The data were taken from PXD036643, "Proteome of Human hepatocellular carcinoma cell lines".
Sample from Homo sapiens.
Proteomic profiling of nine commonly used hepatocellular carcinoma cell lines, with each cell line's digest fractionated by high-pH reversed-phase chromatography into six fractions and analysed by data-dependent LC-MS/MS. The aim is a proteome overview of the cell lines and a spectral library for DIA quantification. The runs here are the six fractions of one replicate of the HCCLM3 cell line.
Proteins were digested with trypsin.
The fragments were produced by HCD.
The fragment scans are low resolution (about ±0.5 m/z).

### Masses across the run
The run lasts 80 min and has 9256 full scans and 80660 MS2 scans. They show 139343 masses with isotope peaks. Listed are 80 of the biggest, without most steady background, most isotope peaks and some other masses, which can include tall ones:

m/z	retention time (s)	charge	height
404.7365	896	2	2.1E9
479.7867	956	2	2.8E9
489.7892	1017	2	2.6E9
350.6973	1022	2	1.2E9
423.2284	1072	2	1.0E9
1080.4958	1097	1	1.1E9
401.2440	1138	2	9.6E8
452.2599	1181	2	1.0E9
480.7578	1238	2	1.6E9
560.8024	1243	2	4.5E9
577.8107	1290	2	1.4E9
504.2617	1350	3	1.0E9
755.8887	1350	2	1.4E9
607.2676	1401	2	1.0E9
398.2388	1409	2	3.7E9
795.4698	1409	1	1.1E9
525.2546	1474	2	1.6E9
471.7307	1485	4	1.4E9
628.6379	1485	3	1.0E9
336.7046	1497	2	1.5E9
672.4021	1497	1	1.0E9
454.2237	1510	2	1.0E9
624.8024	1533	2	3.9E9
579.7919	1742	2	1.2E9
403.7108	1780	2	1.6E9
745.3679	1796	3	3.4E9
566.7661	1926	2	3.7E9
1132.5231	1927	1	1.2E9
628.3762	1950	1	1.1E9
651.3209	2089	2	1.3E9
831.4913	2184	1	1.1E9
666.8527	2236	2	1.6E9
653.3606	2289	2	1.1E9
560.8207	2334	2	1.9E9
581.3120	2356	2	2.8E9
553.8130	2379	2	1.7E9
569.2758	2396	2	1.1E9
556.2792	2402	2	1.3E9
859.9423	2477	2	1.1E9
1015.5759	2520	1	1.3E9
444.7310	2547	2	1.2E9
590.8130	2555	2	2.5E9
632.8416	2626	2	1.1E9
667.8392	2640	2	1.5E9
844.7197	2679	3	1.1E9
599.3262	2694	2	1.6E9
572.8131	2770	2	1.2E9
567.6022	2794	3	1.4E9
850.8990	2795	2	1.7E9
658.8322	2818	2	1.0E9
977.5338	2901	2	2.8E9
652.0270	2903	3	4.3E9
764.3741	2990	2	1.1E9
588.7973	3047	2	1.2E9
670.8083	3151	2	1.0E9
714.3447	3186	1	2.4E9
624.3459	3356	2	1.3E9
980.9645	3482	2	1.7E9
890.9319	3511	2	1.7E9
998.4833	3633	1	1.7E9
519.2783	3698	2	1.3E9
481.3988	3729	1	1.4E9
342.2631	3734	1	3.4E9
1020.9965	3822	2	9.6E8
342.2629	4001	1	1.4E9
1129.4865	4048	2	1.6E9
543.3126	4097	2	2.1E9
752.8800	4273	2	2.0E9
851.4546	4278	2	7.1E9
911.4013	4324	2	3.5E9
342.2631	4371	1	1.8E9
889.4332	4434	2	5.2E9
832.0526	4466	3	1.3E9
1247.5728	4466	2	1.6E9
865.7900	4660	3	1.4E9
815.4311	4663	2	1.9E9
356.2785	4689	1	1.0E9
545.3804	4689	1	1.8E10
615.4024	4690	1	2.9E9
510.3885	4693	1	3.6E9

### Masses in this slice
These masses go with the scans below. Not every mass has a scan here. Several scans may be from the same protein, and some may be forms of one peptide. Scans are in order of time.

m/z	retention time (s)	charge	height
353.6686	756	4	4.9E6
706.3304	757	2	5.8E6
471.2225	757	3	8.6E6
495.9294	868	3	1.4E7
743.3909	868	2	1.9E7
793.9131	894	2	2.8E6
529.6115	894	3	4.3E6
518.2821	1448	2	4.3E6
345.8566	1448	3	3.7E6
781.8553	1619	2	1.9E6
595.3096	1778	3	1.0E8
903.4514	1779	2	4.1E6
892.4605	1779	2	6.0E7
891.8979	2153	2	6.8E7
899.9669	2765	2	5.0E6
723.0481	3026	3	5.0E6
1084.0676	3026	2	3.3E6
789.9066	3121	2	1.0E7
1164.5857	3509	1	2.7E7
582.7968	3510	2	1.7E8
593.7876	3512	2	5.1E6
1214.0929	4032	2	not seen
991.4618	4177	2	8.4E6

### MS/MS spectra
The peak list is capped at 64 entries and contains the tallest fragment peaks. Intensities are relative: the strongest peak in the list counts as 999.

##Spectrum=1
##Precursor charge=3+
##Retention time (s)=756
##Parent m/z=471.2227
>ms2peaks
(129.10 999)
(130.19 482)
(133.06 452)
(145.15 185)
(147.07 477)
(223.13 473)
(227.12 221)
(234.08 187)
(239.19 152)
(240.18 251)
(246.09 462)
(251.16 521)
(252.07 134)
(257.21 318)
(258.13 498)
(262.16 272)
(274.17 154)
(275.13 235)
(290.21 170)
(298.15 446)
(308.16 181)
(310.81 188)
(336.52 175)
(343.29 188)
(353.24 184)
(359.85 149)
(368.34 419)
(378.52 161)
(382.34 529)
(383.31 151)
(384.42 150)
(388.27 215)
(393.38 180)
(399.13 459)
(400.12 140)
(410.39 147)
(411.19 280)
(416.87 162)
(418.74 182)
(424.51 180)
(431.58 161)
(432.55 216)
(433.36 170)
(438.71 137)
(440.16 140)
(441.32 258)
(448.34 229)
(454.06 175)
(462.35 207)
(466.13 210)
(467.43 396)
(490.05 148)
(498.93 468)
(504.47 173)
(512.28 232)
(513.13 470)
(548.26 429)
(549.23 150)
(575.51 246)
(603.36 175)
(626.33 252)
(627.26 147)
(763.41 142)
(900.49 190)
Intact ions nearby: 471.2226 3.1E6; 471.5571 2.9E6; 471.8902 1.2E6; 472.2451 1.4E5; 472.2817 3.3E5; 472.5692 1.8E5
Match: TC[+57.0215]HLTNHC[+57.0215]IQK (confidence 0.99)
From: Tubulin--tyrosine ligase (TTL, Q8NG68)
Annotated peaks: 129.10 y1-18 | 258.13 y2-17 | 147.07 y1 | 513.13 b8^2+ | 399.13 b3 | 298.15 b5-18^2+ | 548.26 y4 | 262.16 b2 | 275.13 y2 | 512.28 b4 | 388.27 y3 | 900.49 y7 | 343.29 y5^2+ | 234.08 a2 | 549.23 y4 isotope

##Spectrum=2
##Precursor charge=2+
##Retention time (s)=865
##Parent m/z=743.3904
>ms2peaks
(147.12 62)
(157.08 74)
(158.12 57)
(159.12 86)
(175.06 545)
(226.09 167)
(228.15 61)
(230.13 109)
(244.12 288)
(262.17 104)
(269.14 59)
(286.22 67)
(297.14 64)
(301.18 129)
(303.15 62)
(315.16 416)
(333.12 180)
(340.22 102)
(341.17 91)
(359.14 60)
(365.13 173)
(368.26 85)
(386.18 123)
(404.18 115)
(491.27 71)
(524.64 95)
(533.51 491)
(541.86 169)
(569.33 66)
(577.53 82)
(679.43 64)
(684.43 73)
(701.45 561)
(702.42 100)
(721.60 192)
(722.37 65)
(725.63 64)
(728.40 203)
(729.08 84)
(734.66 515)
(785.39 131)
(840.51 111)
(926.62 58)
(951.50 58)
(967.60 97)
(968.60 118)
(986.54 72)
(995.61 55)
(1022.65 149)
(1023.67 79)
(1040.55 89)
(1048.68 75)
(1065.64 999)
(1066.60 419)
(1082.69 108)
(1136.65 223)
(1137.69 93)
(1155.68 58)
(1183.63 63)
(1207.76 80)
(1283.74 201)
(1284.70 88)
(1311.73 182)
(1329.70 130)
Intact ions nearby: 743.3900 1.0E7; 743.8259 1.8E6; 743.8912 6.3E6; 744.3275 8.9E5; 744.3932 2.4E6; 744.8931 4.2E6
Match: SSSAAPQRPISTQR (confidence 0.99)
From: Microtubule-associated protein RP/EB family member 1 (MAPRE1, Q15691)
Annotated peaks: 701.45 y6 | 175.06 b2 or y1 | 734.66 p-18^2+ | 315.16 b4-18 | 244.12 b3-18 | 1136.65 y10-17 | 1311.73 y12 | 333.12 b4 | 541.86 y9^2+ or b11^2+ | 785.39 b8 | 386.18 b5-18 or y3-18 | 968.60 y8-17 | 404.18 b5 or y3 | 840.51 y7-17 | 1082.69 y9 | 262.17 b3 | 702.42 y6 isotope | 967.60 y8-18 or a10 | 1137.69 y10-17 isotope | 577.53 y10^2+ | 1207.76 y11-17 | 684.43 y6-17 | 491.27 y4 | 286.22 y2-17 | 1183.63 b12 | 303.15 y2 | 147.12 a2 | 1155.68 a12 | 995.61 b10

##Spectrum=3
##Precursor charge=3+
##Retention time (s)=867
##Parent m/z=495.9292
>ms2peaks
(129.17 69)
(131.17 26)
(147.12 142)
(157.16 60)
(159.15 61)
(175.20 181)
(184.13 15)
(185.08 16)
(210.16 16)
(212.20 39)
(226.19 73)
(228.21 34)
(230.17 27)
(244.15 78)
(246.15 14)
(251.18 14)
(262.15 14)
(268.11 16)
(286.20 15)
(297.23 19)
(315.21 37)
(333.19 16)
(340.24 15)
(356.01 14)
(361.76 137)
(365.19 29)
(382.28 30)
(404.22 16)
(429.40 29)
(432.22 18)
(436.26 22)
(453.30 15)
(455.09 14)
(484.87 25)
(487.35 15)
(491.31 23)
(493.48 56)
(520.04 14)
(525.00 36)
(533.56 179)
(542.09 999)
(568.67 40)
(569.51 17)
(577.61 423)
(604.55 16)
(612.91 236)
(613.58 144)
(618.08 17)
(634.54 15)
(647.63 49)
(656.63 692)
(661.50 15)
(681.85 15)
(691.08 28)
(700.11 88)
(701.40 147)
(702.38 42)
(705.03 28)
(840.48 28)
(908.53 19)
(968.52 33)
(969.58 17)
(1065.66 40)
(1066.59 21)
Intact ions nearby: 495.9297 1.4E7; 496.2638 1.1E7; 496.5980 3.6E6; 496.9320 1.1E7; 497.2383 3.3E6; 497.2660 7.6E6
The same neutral mass as scan 2, in a different charge state and at about the same time. The peaks in common include that scan's y4, y6 and y10^2+.
Match: SSSAAPQRPISTQR (confidence 0.99)
From: Microtubule-associated protein RP/EB family member 1 (MAPRE1, Q15691)
Annotated peaks: 542.09 y9^2+ or b11^2+ | 656.63 y12^2+ or b13^2+ | 577.61 y10^2+ | 612.91 y11^2+ | 175.20 y1 or b2 | 701.40 y6 | 147.12 a2 | 361.76 y9^3+ | 700.11 y13^2+ | 244.15 b3-18 | 493.48 y8^2+ | 702.38 y6 isotope | 429.40 y7^2+ | 691.08 y13-18^2+ | 491.31 y4

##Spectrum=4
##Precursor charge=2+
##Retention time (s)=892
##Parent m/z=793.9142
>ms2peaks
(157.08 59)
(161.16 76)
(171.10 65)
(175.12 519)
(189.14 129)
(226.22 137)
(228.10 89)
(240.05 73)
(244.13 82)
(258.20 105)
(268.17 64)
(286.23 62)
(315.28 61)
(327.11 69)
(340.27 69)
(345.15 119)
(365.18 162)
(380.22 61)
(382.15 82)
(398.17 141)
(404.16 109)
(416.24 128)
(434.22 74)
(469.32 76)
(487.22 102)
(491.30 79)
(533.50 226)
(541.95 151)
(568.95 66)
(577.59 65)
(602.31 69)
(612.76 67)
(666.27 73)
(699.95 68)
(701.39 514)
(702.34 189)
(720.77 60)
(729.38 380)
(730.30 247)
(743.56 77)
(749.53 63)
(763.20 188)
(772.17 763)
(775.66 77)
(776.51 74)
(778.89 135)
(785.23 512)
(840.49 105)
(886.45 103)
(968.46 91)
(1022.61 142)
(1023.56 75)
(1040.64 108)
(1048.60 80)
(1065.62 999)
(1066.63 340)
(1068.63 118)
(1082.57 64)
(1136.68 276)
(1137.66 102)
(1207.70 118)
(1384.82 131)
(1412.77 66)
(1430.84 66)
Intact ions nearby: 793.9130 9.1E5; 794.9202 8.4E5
Compared with scan 2, the neutral mass is about 101.05 Da heavier. Recurring here: that scan's y4, y6, y9 and y10^2+. Moved by the same mass: scan 2's b4 to 434.22 (b5 here), b8 to 886.45 (b9 here), y2 to 404.16 (y3 here).
Match: TSSSAAPQRPISTQR (confidence 0.99)
From: Microtubule-associated protein RP/EB family member 1 (MAPRE1, Q15691)
Annotated peaks: 1065.62 y9-17 | 175.12 y1 | 701.39 y6 | 785.23 p-18^2+ | 1066.63 y9-17 isotope | 1136.68 y10-17 | 702.34 y6 isotope | 541.95 y9^2+ | 189.14 b2 | 416.24 b5-18 | 345.15 b4-18 | 1207.70 y11-17 | 404.16 y3 | 258.20 b3-18 | 840.49 y7-17 | 886.45 b9 | 487.22 b6-18 | 1137.66 y10-17 isotope | 968.46 y8-17 | 491.30 y4 | 743.56 y14^2+ | 161.16 a2 | 434.22 b5 | 602.31 b7 | 699.95 y13^2+ | 612.76 y11^2+ | 1412.77 b14 | 577.59 y10^2+ | 171.10 b2-18 | 1082.57 y9 | 286.23 y2-17 | 157.08 y1-18

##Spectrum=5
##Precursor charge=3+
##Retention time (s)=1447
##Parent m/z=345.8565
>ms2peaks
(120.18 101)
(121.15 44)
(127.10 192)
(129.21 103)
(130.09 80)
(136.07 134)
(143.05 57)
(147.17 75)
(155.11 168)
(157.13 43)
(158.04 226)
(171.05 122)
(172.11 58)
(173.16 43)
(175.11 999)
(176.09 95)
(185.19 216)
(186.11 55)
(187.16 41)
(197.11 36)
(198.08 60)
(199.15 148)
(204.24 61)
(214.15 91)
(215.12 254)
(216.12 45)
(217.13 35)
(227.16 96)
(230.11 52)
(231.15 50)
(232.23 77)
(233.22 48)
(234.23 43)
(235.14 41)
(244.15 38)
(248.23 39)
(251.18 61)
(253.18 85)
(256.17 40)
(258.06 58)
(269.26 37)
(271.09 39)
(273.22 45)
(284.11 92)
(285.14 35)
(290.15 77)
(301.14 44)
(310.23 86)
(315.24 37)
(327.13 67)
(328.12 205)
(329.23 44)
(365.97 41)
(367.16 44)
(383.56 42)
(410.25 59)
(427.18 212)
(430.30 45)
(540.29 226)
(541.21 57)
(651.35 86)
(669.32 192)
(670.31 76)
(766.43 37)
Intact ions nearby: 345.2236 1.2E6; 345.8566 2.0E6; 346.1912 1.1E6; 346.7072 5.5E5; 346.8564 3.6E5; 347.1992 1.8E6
Match: LVGPELHDR (confidence 0.98)
From: Plectin (PLEC, Q15149)
Annotated peaks: 175.11 y1 | 540.29 y4 | 158.04 y1-17 | 185.19 a2 | 427.18 y3 | 669.32 y5 | 214.15 y3^2+ | 651.35 y5-18 | 290.15 y2 | 670.31 y5 isotope | 541.21 y4 isotope | 367.16 b4 | 157.13 y1-18 | 766.43 y6

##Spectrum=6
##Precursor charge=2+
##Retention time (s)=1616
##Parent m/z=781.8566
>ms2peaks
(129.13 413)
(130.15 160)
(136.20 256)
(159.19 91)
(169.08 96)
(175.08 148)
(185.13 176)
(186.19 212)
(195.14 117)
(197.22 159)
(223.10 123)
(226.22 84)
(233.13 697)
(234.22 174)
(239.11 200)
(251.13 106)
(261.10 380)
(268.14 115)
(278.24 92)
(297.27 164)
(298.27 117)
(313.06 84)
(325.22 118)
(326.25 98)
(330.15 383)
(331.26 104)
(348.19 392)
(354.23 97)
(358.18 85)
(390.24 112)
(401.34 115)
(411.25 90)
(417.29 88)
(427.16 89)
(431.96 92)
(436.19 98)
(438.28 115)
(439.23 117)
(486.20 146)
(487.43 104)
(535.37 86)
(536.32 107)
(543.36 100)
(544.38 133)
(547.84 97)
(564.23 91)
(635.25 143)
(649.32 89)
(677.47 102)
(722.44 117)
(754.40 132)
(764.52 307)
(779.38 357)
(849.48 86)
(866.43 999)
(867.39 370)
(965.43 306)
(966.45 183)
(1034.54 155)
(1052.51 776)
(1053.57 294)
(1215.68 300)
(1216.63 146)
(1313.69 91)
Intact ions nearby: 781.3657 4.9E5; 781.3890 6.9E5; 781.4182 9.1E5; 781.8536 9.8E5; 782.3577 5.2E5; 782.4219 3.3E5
Match: YSPYSVSGSGSTAGSR (confidence 0.99)
From: Plectin (PLEC, Q15149)
Annotated peaks: 866.43 y10 | 1052.51 y12 | 233.13 b2-18 | 348.19 b3 | 330.15 b3-18 | 867.39 y10 isotope | 779.38 y9 | 965.43 y11 | 1215.68 y13 | 1053.57 y12 isotope | 966.45 y11 isotope | 1034.54 y12-18 | 175.08 y1 | 1216.63 y13 isotope | 635.25 y7 | 223.10 a2 | 722.44 y8 | 390.24 y4 | 251.13 b2

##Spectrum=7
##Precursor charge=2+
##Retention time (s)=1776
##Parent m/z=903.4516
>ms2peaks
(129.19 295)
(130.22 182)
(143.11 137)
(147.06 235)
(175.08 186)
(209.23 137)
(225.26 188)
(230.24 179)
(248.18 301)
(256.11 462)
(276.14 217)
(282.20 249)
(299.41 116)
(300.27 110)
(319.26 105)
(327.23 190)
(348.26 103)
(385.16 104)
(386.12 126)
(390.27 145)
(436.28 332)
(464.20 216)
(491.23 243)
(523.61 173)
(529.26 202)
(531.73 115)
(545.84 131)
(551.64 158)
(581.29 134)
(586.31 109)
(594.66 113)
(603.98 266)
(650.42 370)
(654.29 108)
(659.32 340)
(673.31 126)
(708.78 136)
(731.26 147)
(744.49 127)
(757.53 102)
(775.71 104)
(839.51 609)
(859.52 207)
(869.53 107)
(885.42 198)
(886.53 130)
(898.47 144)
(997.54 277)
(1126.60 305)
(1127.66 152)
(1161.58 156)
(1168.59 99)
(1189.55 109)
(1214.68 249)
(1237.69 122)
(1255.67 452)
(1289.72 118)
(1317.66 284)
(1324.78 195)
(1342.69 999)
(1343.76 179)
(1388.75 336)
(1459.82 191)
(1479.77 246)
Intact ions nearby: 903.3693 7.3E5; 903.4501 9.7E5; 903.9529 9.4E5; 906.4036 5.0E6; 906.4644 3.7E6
Match: unassigned

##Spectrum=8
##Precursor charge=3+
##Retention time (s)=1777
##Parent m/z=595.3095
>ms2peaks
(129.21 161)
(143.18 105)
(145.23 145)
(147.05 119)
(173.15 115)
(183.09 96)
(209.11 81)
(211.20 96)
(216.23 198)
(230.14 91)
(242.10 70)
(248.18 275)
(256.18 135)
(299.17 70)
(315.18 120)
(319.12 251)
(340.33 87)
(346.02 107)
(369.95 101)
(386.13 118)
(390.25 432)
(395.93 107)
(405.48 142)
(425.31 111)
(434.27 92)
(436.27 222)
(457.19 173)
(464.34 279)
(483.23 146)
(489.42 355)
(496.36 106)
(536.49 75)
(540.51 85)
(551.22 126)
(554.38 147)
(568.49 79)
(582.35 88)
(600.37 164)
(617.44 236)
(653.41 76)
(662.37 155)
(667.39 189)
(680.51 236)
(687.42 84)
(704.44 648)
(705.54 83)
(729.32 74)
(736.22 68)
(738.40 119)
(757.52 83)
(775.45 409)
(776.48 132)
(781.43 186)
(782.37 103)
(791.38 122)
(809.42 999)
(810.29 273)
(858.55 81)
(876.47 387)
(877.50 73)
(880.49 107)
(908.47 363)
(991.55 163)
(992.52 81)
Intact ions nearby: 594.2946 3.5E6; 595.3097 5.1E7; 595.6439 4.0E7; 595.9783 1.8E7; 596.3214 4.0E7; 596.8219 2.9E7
Match: AALAHSEEVTASQVAATK (confidence 0.99)
From: Plectin (PLEC, Q15149)
Annotated peaks: 809.42 b8 | 704.44 y7 | 390.25 y4 | 775.45 y8 | 876.47 y9 | 908.47 b9 | 489.42 y5 | 464.34 b5 | 248.18 y2 | 810.29 b8 isotope | 319.12 y3 | 617.44 y6 or y12^2+ | 436.27 a5 | 781.43 a8 | 600.37 y6-17 | 991.55 b10-18 | 662.37 b7-18 | 405.48 b8^2+ | 256.18 b3 | 776.48 y8 isotope | 551.22 b6 | 791.38 b8-18 | 147.05 y1 | 496.36 b10-18^2+ | 143.18 b2 | 230.14 y2-18 | 687.42 y7-17 | 705.54 y7 isotope | 992.52 b10-18 isotope | 729.32 y14^2+ | 877.50 y9 isotope | 299.17 a4

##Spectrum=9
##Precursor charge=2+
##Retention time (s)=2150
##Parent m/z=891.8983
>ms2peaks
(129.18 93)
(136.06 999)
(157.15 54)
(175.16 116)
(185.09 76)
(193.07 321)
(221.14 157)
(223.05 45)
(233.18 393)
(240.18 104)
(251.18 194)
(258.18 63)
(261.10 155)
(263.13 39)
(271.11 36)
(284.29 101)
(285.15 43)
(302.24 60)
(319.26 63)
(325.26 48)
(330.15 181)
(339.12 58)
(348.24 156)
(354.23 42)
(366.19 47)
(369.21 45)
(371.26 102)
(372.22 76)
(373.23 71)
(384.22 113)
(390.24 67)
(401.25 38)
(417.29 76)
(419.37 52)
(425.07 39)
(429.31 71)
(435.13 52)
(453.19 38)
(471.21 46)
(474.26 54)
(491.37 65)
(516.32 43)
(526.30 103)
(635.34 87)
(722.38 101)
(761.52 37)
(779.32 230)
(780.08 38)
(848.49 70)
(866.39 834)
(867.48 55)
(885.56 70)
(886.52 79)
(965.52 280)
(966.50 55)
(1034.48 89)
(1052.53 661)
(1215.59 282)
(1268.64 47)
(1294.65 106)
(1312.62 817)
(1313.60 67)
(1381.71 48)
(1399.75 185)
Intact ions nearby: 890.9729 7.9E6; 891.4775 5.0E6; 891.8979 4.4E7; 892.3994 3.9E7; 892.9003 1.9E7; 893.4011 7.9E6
Relative to scan 6, this peptide measures about 220.08 Da heavier. Recurring here: that scan's y4, y7, y8, y9, y10, y11, y12 and y13. Shifted by that mass: scan 6's b2 to 471.21 (b4 here).
Match: GYYSPYSVSGSGSTAGSR (confidence 0.99)
From: Plectin (PLEC, Q15149)
Annotated peaks: 136.06 imm(Y) | 866.39 y10 | 1312.62 y14 | 1052.53 y12 | 193.07 a2 | 1215.59 y13 | 965.52 y11 | 779.32 y9 | 1399.75 y15 | 221.14 b2 | 175.16 y1 | 384.22 b3 | 1294.65 y14-18 | 722.38 y8 | 1034.48 y12-18 | 635.34 y7 | 848.49 y10-18 | 390.24 y4 | 1313.60 y14 isotope | 491.37 y5 | 319.26 y3 | 302.24 y3-17 | 966.50 y11 isotope | 867.48 y10 isotope | 157.15 y1-18 | 1381.71 y15-18 | 366.19 b3-18 | 471.21 b4 | 453.19 b4-18

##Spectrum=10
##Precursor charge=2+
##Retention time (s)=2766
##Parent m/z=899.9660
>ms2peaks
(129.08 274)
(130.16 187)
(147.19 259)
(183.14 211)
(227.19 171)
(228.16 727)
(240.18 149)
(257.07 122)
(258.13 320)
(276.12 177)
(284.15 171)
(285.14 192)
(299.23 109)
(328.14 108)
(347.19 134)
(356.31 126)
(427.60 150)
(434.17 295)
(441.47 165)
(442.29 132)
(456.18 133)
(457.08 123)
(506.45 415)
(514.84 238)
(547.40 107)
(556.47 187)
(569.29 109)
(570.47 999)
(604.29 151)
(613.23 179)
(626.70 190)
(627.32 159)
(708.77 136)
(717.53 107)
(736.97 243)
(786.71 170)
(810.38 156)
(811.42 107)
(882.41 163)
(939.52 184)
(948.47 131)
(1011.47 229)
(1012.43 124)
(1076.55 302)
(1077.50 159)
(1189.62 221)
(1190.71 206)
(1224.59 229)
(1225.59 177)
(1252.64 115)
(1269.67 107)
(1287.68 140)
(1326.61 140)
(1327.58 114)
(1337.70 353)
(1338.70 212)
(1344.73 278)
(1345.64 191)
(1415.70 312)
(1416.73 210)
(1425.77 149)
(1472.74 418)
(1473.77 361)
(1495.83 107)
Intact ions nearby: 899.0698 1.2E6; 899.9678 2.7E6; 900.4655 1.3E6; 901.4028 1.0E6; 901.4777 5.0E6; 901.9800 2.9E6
Match: AGVVGPELHEQLLSAEK with a sodium ion in place of a proton (+21.982 Da) (unlocalised) (confidence 0.90)
From: Plectin (PLEC, Q15149)
Annotated peaks: 570.47 b11^2+ | 228.16 b3 | 1472.74 y13 | 506.45 b10^2+ | 1473.77 y13 isotope | 1337.70 a13 | 258.13 y2-18 | 1415.70 y12 | 1076.55 y9 | 434.17 y4 | 129.08 b2 | 147.19 y1 | 736.97 y13^2+ | 1224.59 a12 | 1011.47 b10 | 1189.62 y10 | 1416.73 y12 isotope | 1190.71 y10 isotope | 939.52 y8 | 276.12 y2 | 786.71 y14^2+ | 1077.50 y9 isotope | 347.19 y3 | 356.31 a5 | 1012.43 b10 isotope | 1252.64 b12 | 299.23 a4 | 547.40 y5 | 1495.83 a15

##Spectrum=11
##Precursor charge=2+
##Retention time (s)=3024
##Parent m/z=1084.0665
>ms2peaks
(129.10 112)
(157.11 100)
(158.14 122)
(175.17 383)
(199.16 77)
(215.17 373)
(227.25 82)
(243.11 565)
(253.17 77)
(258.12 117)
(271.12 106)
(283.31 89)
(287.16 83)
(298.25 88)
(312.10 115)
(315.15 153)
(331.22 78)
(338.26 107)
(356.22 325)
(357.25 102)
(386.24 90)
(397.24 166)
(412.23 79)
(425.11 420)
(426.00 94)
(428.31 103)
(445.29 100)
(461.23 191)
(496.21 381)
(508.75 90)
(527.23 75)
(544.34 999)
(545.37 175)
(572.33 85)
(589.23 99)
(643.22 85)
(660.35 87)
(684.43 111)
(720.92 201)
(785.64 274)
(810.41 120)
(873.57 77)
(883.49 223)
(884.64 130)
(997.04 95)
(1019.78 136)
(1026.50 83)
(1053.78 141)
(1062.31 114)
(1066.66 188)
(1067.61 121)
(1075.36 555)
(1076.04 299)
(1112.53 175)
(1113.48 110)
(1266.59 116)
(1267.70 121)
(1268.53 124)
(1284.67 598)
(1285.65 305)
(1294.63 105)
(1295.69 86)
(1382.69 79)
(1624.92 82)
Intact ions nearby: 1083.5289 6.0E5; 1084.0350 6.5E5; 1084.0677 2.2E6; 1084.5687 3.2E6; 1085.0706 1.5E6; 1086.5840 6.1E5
Match: EIIIEERPGQELTDVNGVR (confidence 0.99)
From: Methylthioribose-1-phosphate isomerase (MRI1, Q9BV20)
Annotated peaks: 544.34 y5 | 1284.67 y12 | 243.11 b2 | 1075.36 p-18^2+ | 175.17 y1 | 215.17 a2 | 356.22 b3 | 1285.65 y12 isotope | 785.64 y14^2+ | 883.49 b7 | 720.92 y13^2+ | 1112.53 y10-18 | 545.37 y5 isotope | 1019.78 y18^2+ | 884.64 b7 isotope | 158.14 y1-17 | 1267.70 y12-17 | 1266.59 y12-18 or a11 | 1113.48 y10-18 isotope | 338.26 b3-18 | 1294.63 b11 | 428.31 y4-17 | 357.25 b3 isotope | 445.29 y4 | 157.11 y1-18 | 997.04 b18^2+ | 1295.69 b11 isotope | 331.22 y3 | 873.57 y8 | 527.23 y5-17

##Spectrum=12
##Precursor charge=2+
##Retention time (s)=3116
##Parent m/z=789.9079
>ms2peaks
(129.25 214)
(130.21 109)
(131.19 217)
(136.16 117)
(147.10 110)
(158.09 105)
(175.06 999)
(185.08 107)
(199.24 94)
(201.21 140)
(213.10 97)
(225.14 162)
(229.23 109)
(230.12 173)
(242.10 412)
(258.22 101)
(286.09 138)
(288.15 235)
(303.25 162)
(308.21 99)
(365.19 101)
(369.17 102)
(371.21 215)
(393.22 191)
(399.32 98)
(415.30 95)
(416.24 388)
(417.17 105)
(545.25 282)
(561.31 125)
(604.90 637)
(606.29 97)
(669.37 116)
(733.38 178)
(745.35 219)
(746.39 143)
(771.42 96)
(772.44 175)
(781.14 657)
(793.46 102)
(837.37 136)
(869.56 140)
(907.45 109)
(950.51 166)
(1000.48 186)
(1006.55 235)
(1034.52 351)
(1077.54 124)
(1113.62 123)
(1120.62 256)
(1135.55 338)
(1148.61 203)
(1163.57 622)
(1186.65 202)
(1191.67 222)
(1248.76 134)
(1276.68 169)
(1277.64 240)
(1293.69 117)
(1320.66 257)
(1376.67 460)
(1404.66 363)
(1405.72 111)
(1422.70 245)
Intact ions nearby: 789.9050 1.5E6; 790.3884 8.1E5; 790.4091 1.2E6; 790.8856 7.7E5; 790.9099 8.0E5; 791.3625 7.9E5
Match: LQEAGILSAEELQR with a sodium ion in place of a proton (+21.982 Da) (unlocalised) (confidence 0.90)
From: Plectin (PLEC, Q15149)
Annotated peaks: 175.06 y1 | 781.14 p-18^2+ | 1163.57 b11 | 1376.67 a13 | 242.10 b2 | 416.24 y3 | 1404.66 b13 | 1034.52 b10 | 1135.55 a11 | 545.25 y4 | 1320.66 y12-17 | 745.35 y6 | 1186.65 y11 | 393.22 b3 | 733.38 y13^2+ | 1276.68 b12 | 225.14 b2-17 | 303.25 y2 | 286.09 y2-17 | 669.37 y12^2+ | 1405.72 b13 isotope | 158.09 y1-17 | 417.17 y3 isotope | 365.19 a3 | 606.29 a6

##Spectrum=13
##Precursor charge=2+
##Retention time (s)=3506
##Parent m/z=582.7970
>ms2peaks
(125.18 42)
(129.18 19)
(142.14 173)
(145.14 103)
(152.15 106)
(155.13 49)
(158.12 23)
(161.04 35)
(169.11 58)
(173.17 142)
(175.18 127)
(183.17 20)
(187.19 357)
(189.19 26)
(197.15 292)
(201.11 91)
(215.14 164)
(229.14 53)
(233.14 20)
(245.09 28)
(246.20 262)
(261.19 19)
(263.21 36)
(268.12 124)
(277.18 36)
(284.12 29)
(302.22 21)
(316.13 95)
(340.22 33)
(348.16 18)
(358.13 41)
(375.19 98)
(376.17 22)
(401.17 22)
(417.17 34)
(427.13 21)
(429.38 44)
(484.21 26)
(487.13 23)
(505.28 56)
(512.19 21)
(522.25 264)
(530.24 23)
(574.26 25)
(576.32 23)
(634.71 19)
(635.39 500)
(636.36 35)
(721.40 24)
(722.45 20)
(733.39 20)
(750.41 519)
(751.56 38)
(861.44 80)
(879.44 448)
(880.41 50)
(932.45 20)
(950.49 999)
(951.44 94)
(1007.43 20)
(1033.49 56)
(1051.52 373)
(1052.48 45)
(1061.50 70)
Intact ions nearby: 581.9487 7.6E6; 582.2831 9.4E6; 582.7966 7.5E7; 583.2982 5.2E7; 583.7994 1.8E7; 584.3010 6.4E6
Match: LTAEDLFEAR (confidence 0.99)
From: Plectin (PLEC, Q15149)
Annotated peaks: 950.49 y8 | 750.41 y6 | 635.39 y5 | 879.44 y7 | 1051.52 y9 | 187.19 a2 | 197.15 b2-18 | 522.25 y4 | 246.20 y2 | 215.14 b2 | 175.18 y1 | 268.12 b3-18 | 375.19 y3 | 951.44 y8 isotope | 861.44 y7-18 | 1033.49 y9-18 | 505.28 y4-17 | 229.14 y2-17 | 880.41 y7 isotope | 1052.48 y9 isotope | 358.13 y3-17 | 751.56 y6 isotope | 636.36 y5 isotope | 530.24 b5 | 158.12 y1-17 | 376.17 y3 isotope | 512.19 b5-18 | 733.39 y6-17 | 932.45 y8-18

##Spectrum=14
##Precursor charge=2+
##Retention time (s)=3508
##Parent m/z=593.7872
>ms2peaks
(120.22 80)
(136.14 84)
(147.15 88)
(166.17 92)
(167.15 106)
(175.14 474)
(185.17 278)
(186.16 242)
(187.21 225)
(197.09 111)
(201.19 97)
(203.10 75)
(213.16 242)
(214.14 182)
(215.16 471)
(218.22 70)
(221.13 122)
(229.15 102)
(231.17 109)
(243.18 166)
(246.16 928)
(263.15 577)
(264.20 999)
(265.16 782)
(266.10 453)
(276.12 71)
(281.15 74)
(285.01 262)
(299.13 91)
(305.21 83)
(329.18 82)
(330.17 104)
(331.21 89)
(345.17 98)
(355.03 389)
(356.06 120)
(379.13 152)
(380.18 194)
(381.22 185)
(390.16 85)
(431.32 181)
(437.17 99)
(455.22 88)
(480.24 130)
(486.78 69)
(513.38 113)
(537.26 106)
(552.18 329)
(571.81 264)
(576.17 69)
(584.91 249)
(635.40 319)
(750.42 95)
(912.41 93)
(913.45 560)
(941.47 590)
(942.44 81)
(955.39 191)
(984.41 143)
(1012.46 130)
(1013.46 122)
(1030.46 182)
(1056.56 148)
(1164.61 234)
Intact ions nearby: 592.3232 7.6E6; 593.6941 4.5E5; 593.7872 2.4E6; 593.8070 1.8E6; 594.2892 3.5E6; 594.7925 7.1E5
Relative to scan 13, this peptide measures about 21.98 Da heavier. The peaks in common include that scan's b2, y1, y2, y5 and y6. Moved by the same mass: scan 13's b5 to 552.18.
Match: LTAEDLFEAR with a sodium ion in place of a proton (+21.982 Da) (unlocalised) (confidence 0.90)
From: Plectin (PLEC, Q15149)
Annotated peaks: 246.16 y2 | 941.47 b8 | 175.14 y1 | 215.16 b2 | 552.18 b5 | 635.40 y5 | 584.91 p-18^2+ | 955.39 y8-17 | 1012.46 b9 | 197.09 b2-18 | 537.26 y9^2+ | 229.15 y2-17 | 437.17 b4 | 750.42 y6 | 942.44 b8 isotope | 120.22 imm(F) | 486.78 y8^2+

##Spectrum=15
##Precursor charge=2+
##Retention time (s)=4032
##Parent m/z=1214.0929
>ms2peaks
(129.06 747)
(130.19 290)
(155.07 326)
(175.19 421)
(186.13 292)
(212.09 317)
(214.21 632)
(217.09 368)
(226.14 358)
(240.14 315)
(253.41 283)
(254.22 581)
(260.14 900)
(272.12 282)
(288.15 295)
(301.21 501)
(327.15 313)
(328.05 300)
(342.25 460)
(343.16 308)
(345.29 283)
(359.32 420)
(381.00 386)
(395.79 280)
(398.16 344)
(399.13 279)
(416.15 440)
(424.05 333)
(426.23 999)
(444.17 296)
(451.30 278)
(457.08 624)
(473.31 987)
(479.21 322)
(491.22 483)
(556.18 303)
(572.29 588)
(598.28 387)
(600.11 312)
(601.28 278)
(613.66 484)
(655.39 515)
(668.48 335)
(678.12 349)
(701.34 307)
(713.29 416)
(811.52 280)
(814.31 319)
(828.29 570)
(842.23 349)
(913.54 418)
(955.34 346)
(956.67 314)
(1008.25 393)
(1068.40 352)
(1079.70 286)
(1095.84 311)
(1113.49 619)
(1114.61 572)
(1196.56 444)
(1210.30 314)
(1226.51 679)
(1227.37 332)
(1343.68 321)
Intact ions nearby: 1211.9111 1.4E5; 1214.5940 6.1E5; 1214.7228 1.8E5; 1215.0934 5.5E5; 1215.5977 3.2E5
Match: KNPGVGN[+0.9840]GDDEAAELMQQVNVLK (confidence 0.55); or KN[+0.9840]PGVGNGDDEAAELMQQVNVLK (confidence 0.30); or something unlisted (confidence 0.15)
From: Microtubule-associated protein RP/EB family member 1 (MAPRE1, Q15691)
Annotated peaks (best match): 473.31 y4 | 260.14 y2 | 129.06 y1-18 | 1226.51 b13 | 572.29 y5 | 359.32 y3 | 226.14 b2-17 | 955.34 b10 | 1227.37 b13 isotope | 479.21 b5-17 | 1343.68 y12 | 811.52 y7-17

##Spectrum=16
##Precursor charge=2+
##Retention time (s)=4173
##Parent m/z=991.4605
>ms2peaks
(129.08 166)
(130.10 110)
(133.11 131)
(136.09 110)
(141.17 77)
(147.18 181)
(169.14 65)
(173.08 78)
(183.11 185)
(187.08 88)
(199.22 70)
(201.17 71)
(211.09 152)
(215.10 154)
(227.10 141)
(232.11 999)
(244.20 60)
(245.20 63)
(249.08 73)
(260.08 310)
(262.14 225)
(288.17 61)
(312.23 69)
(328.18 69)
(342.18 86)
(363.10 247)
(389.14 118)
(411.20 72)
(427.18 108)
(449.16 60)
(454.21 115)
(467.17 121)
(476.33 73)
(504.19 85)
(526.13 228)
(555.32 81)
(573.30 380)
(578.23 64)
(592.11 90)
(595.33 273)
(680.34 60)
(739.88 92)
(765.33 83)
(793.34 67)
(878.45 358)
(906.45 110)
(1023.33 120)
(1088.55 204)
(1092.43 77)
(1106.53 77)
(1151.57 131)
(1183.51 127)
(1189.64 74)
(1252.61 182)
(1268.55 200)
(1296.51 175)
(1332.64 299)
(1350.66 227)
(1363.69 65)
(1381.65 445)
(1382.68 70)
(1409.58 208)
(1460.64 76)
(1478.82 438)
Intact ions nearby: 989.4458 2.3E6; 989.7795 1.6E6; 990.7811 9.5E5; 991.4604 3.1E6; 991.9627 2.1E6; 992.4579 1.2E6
Match: unidentified

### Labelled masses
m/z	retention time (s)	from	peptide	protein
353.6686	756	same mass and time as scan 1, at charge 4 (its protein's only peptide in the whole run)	TC[+57.0215]HLTNHC[+57.0215]IQK	TTL (rests on one peptide)
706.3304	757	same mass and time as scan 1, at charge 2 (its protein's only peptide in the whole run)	TC[+57.0215]HLTNHC[+57.0215]IQK	TTL (rests on one peptide)
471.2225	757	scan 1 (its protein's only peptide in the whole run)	TC[+57.0215]HLTNHC[+57.0215]IQK	TTL (rests on one peptide)
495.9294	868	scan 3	SSSAAPQRPISTQR	MAPRE1
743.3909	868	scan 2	SSSAAPQRPISTQR	MAPRE1
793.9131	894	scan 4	TSSSAAPQRPISTQR	MAPRE1
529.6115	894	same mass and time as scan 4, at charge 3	TSSSAAPQRPISTQR	MAPRE1
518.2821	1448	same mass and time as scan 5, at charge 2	LVGPELHDR	PLEC
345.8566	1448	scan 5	LVGPELHDR	PLEC
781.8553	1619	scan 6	YSPYSVSGSGSTAGSR	PLEC
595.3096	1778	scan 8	AALAHSEEVTASQVAATK	PLEC
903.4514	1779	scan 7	not assigned	-
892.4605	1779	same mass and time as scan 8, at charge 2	AALAHSEEVTASQVAATK	PLEC
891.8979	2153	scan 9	GYYSPYSVSGSGSTAGSR	PLEC
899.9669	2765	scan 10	AGVVGPELHEQLLSAEK with a sodium ion in place of a proton (+21.982 Da); the site is not settled	PLEC
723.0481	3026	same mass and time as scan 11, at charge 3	EIIIEERPGQELTDVNGVR	MRI1
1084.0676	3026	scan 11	EIIIEERPGQELTDVNGVR	MRI1
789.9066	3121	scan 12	LQEAGILSAEELQR plus a sodium ion in place of a proton (+21.982 Da), site not determined	PLEC
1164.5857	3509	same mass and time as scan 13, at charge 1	LTAEDLFEAR	PLEC
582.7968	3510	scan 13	LTAEDLFEAR	PLEC
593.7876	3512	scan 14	LTAEDLFEAR plus a sodium ion in place of a proton (+21.982 Da), site not determined	PLEC
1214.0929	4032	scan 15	KNPGVGN[+0.9840]GDDEAAELMQQVNVLK (site uncertain)	MAPRE1
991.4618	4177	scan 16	not assigned	-

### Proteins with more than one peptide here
- Scans 2, 3, 4 and 15: 3 peptides of Microtubule-associated protein RP/EB family member 1 (MAPRE1, Q15691). These scans cover residues 154-168 and 182-204 of its 268 residues.
- Scans 5, 6, 8, 9, 10, 12, 13 and 14: 7 peptides of Plectin (PLEC, Q15149). These scans cover residues 2744-2761, 2795-2808, 3552-3568, 3784-3793, 3889-3897 and 4610-4627 of its 4684 residues.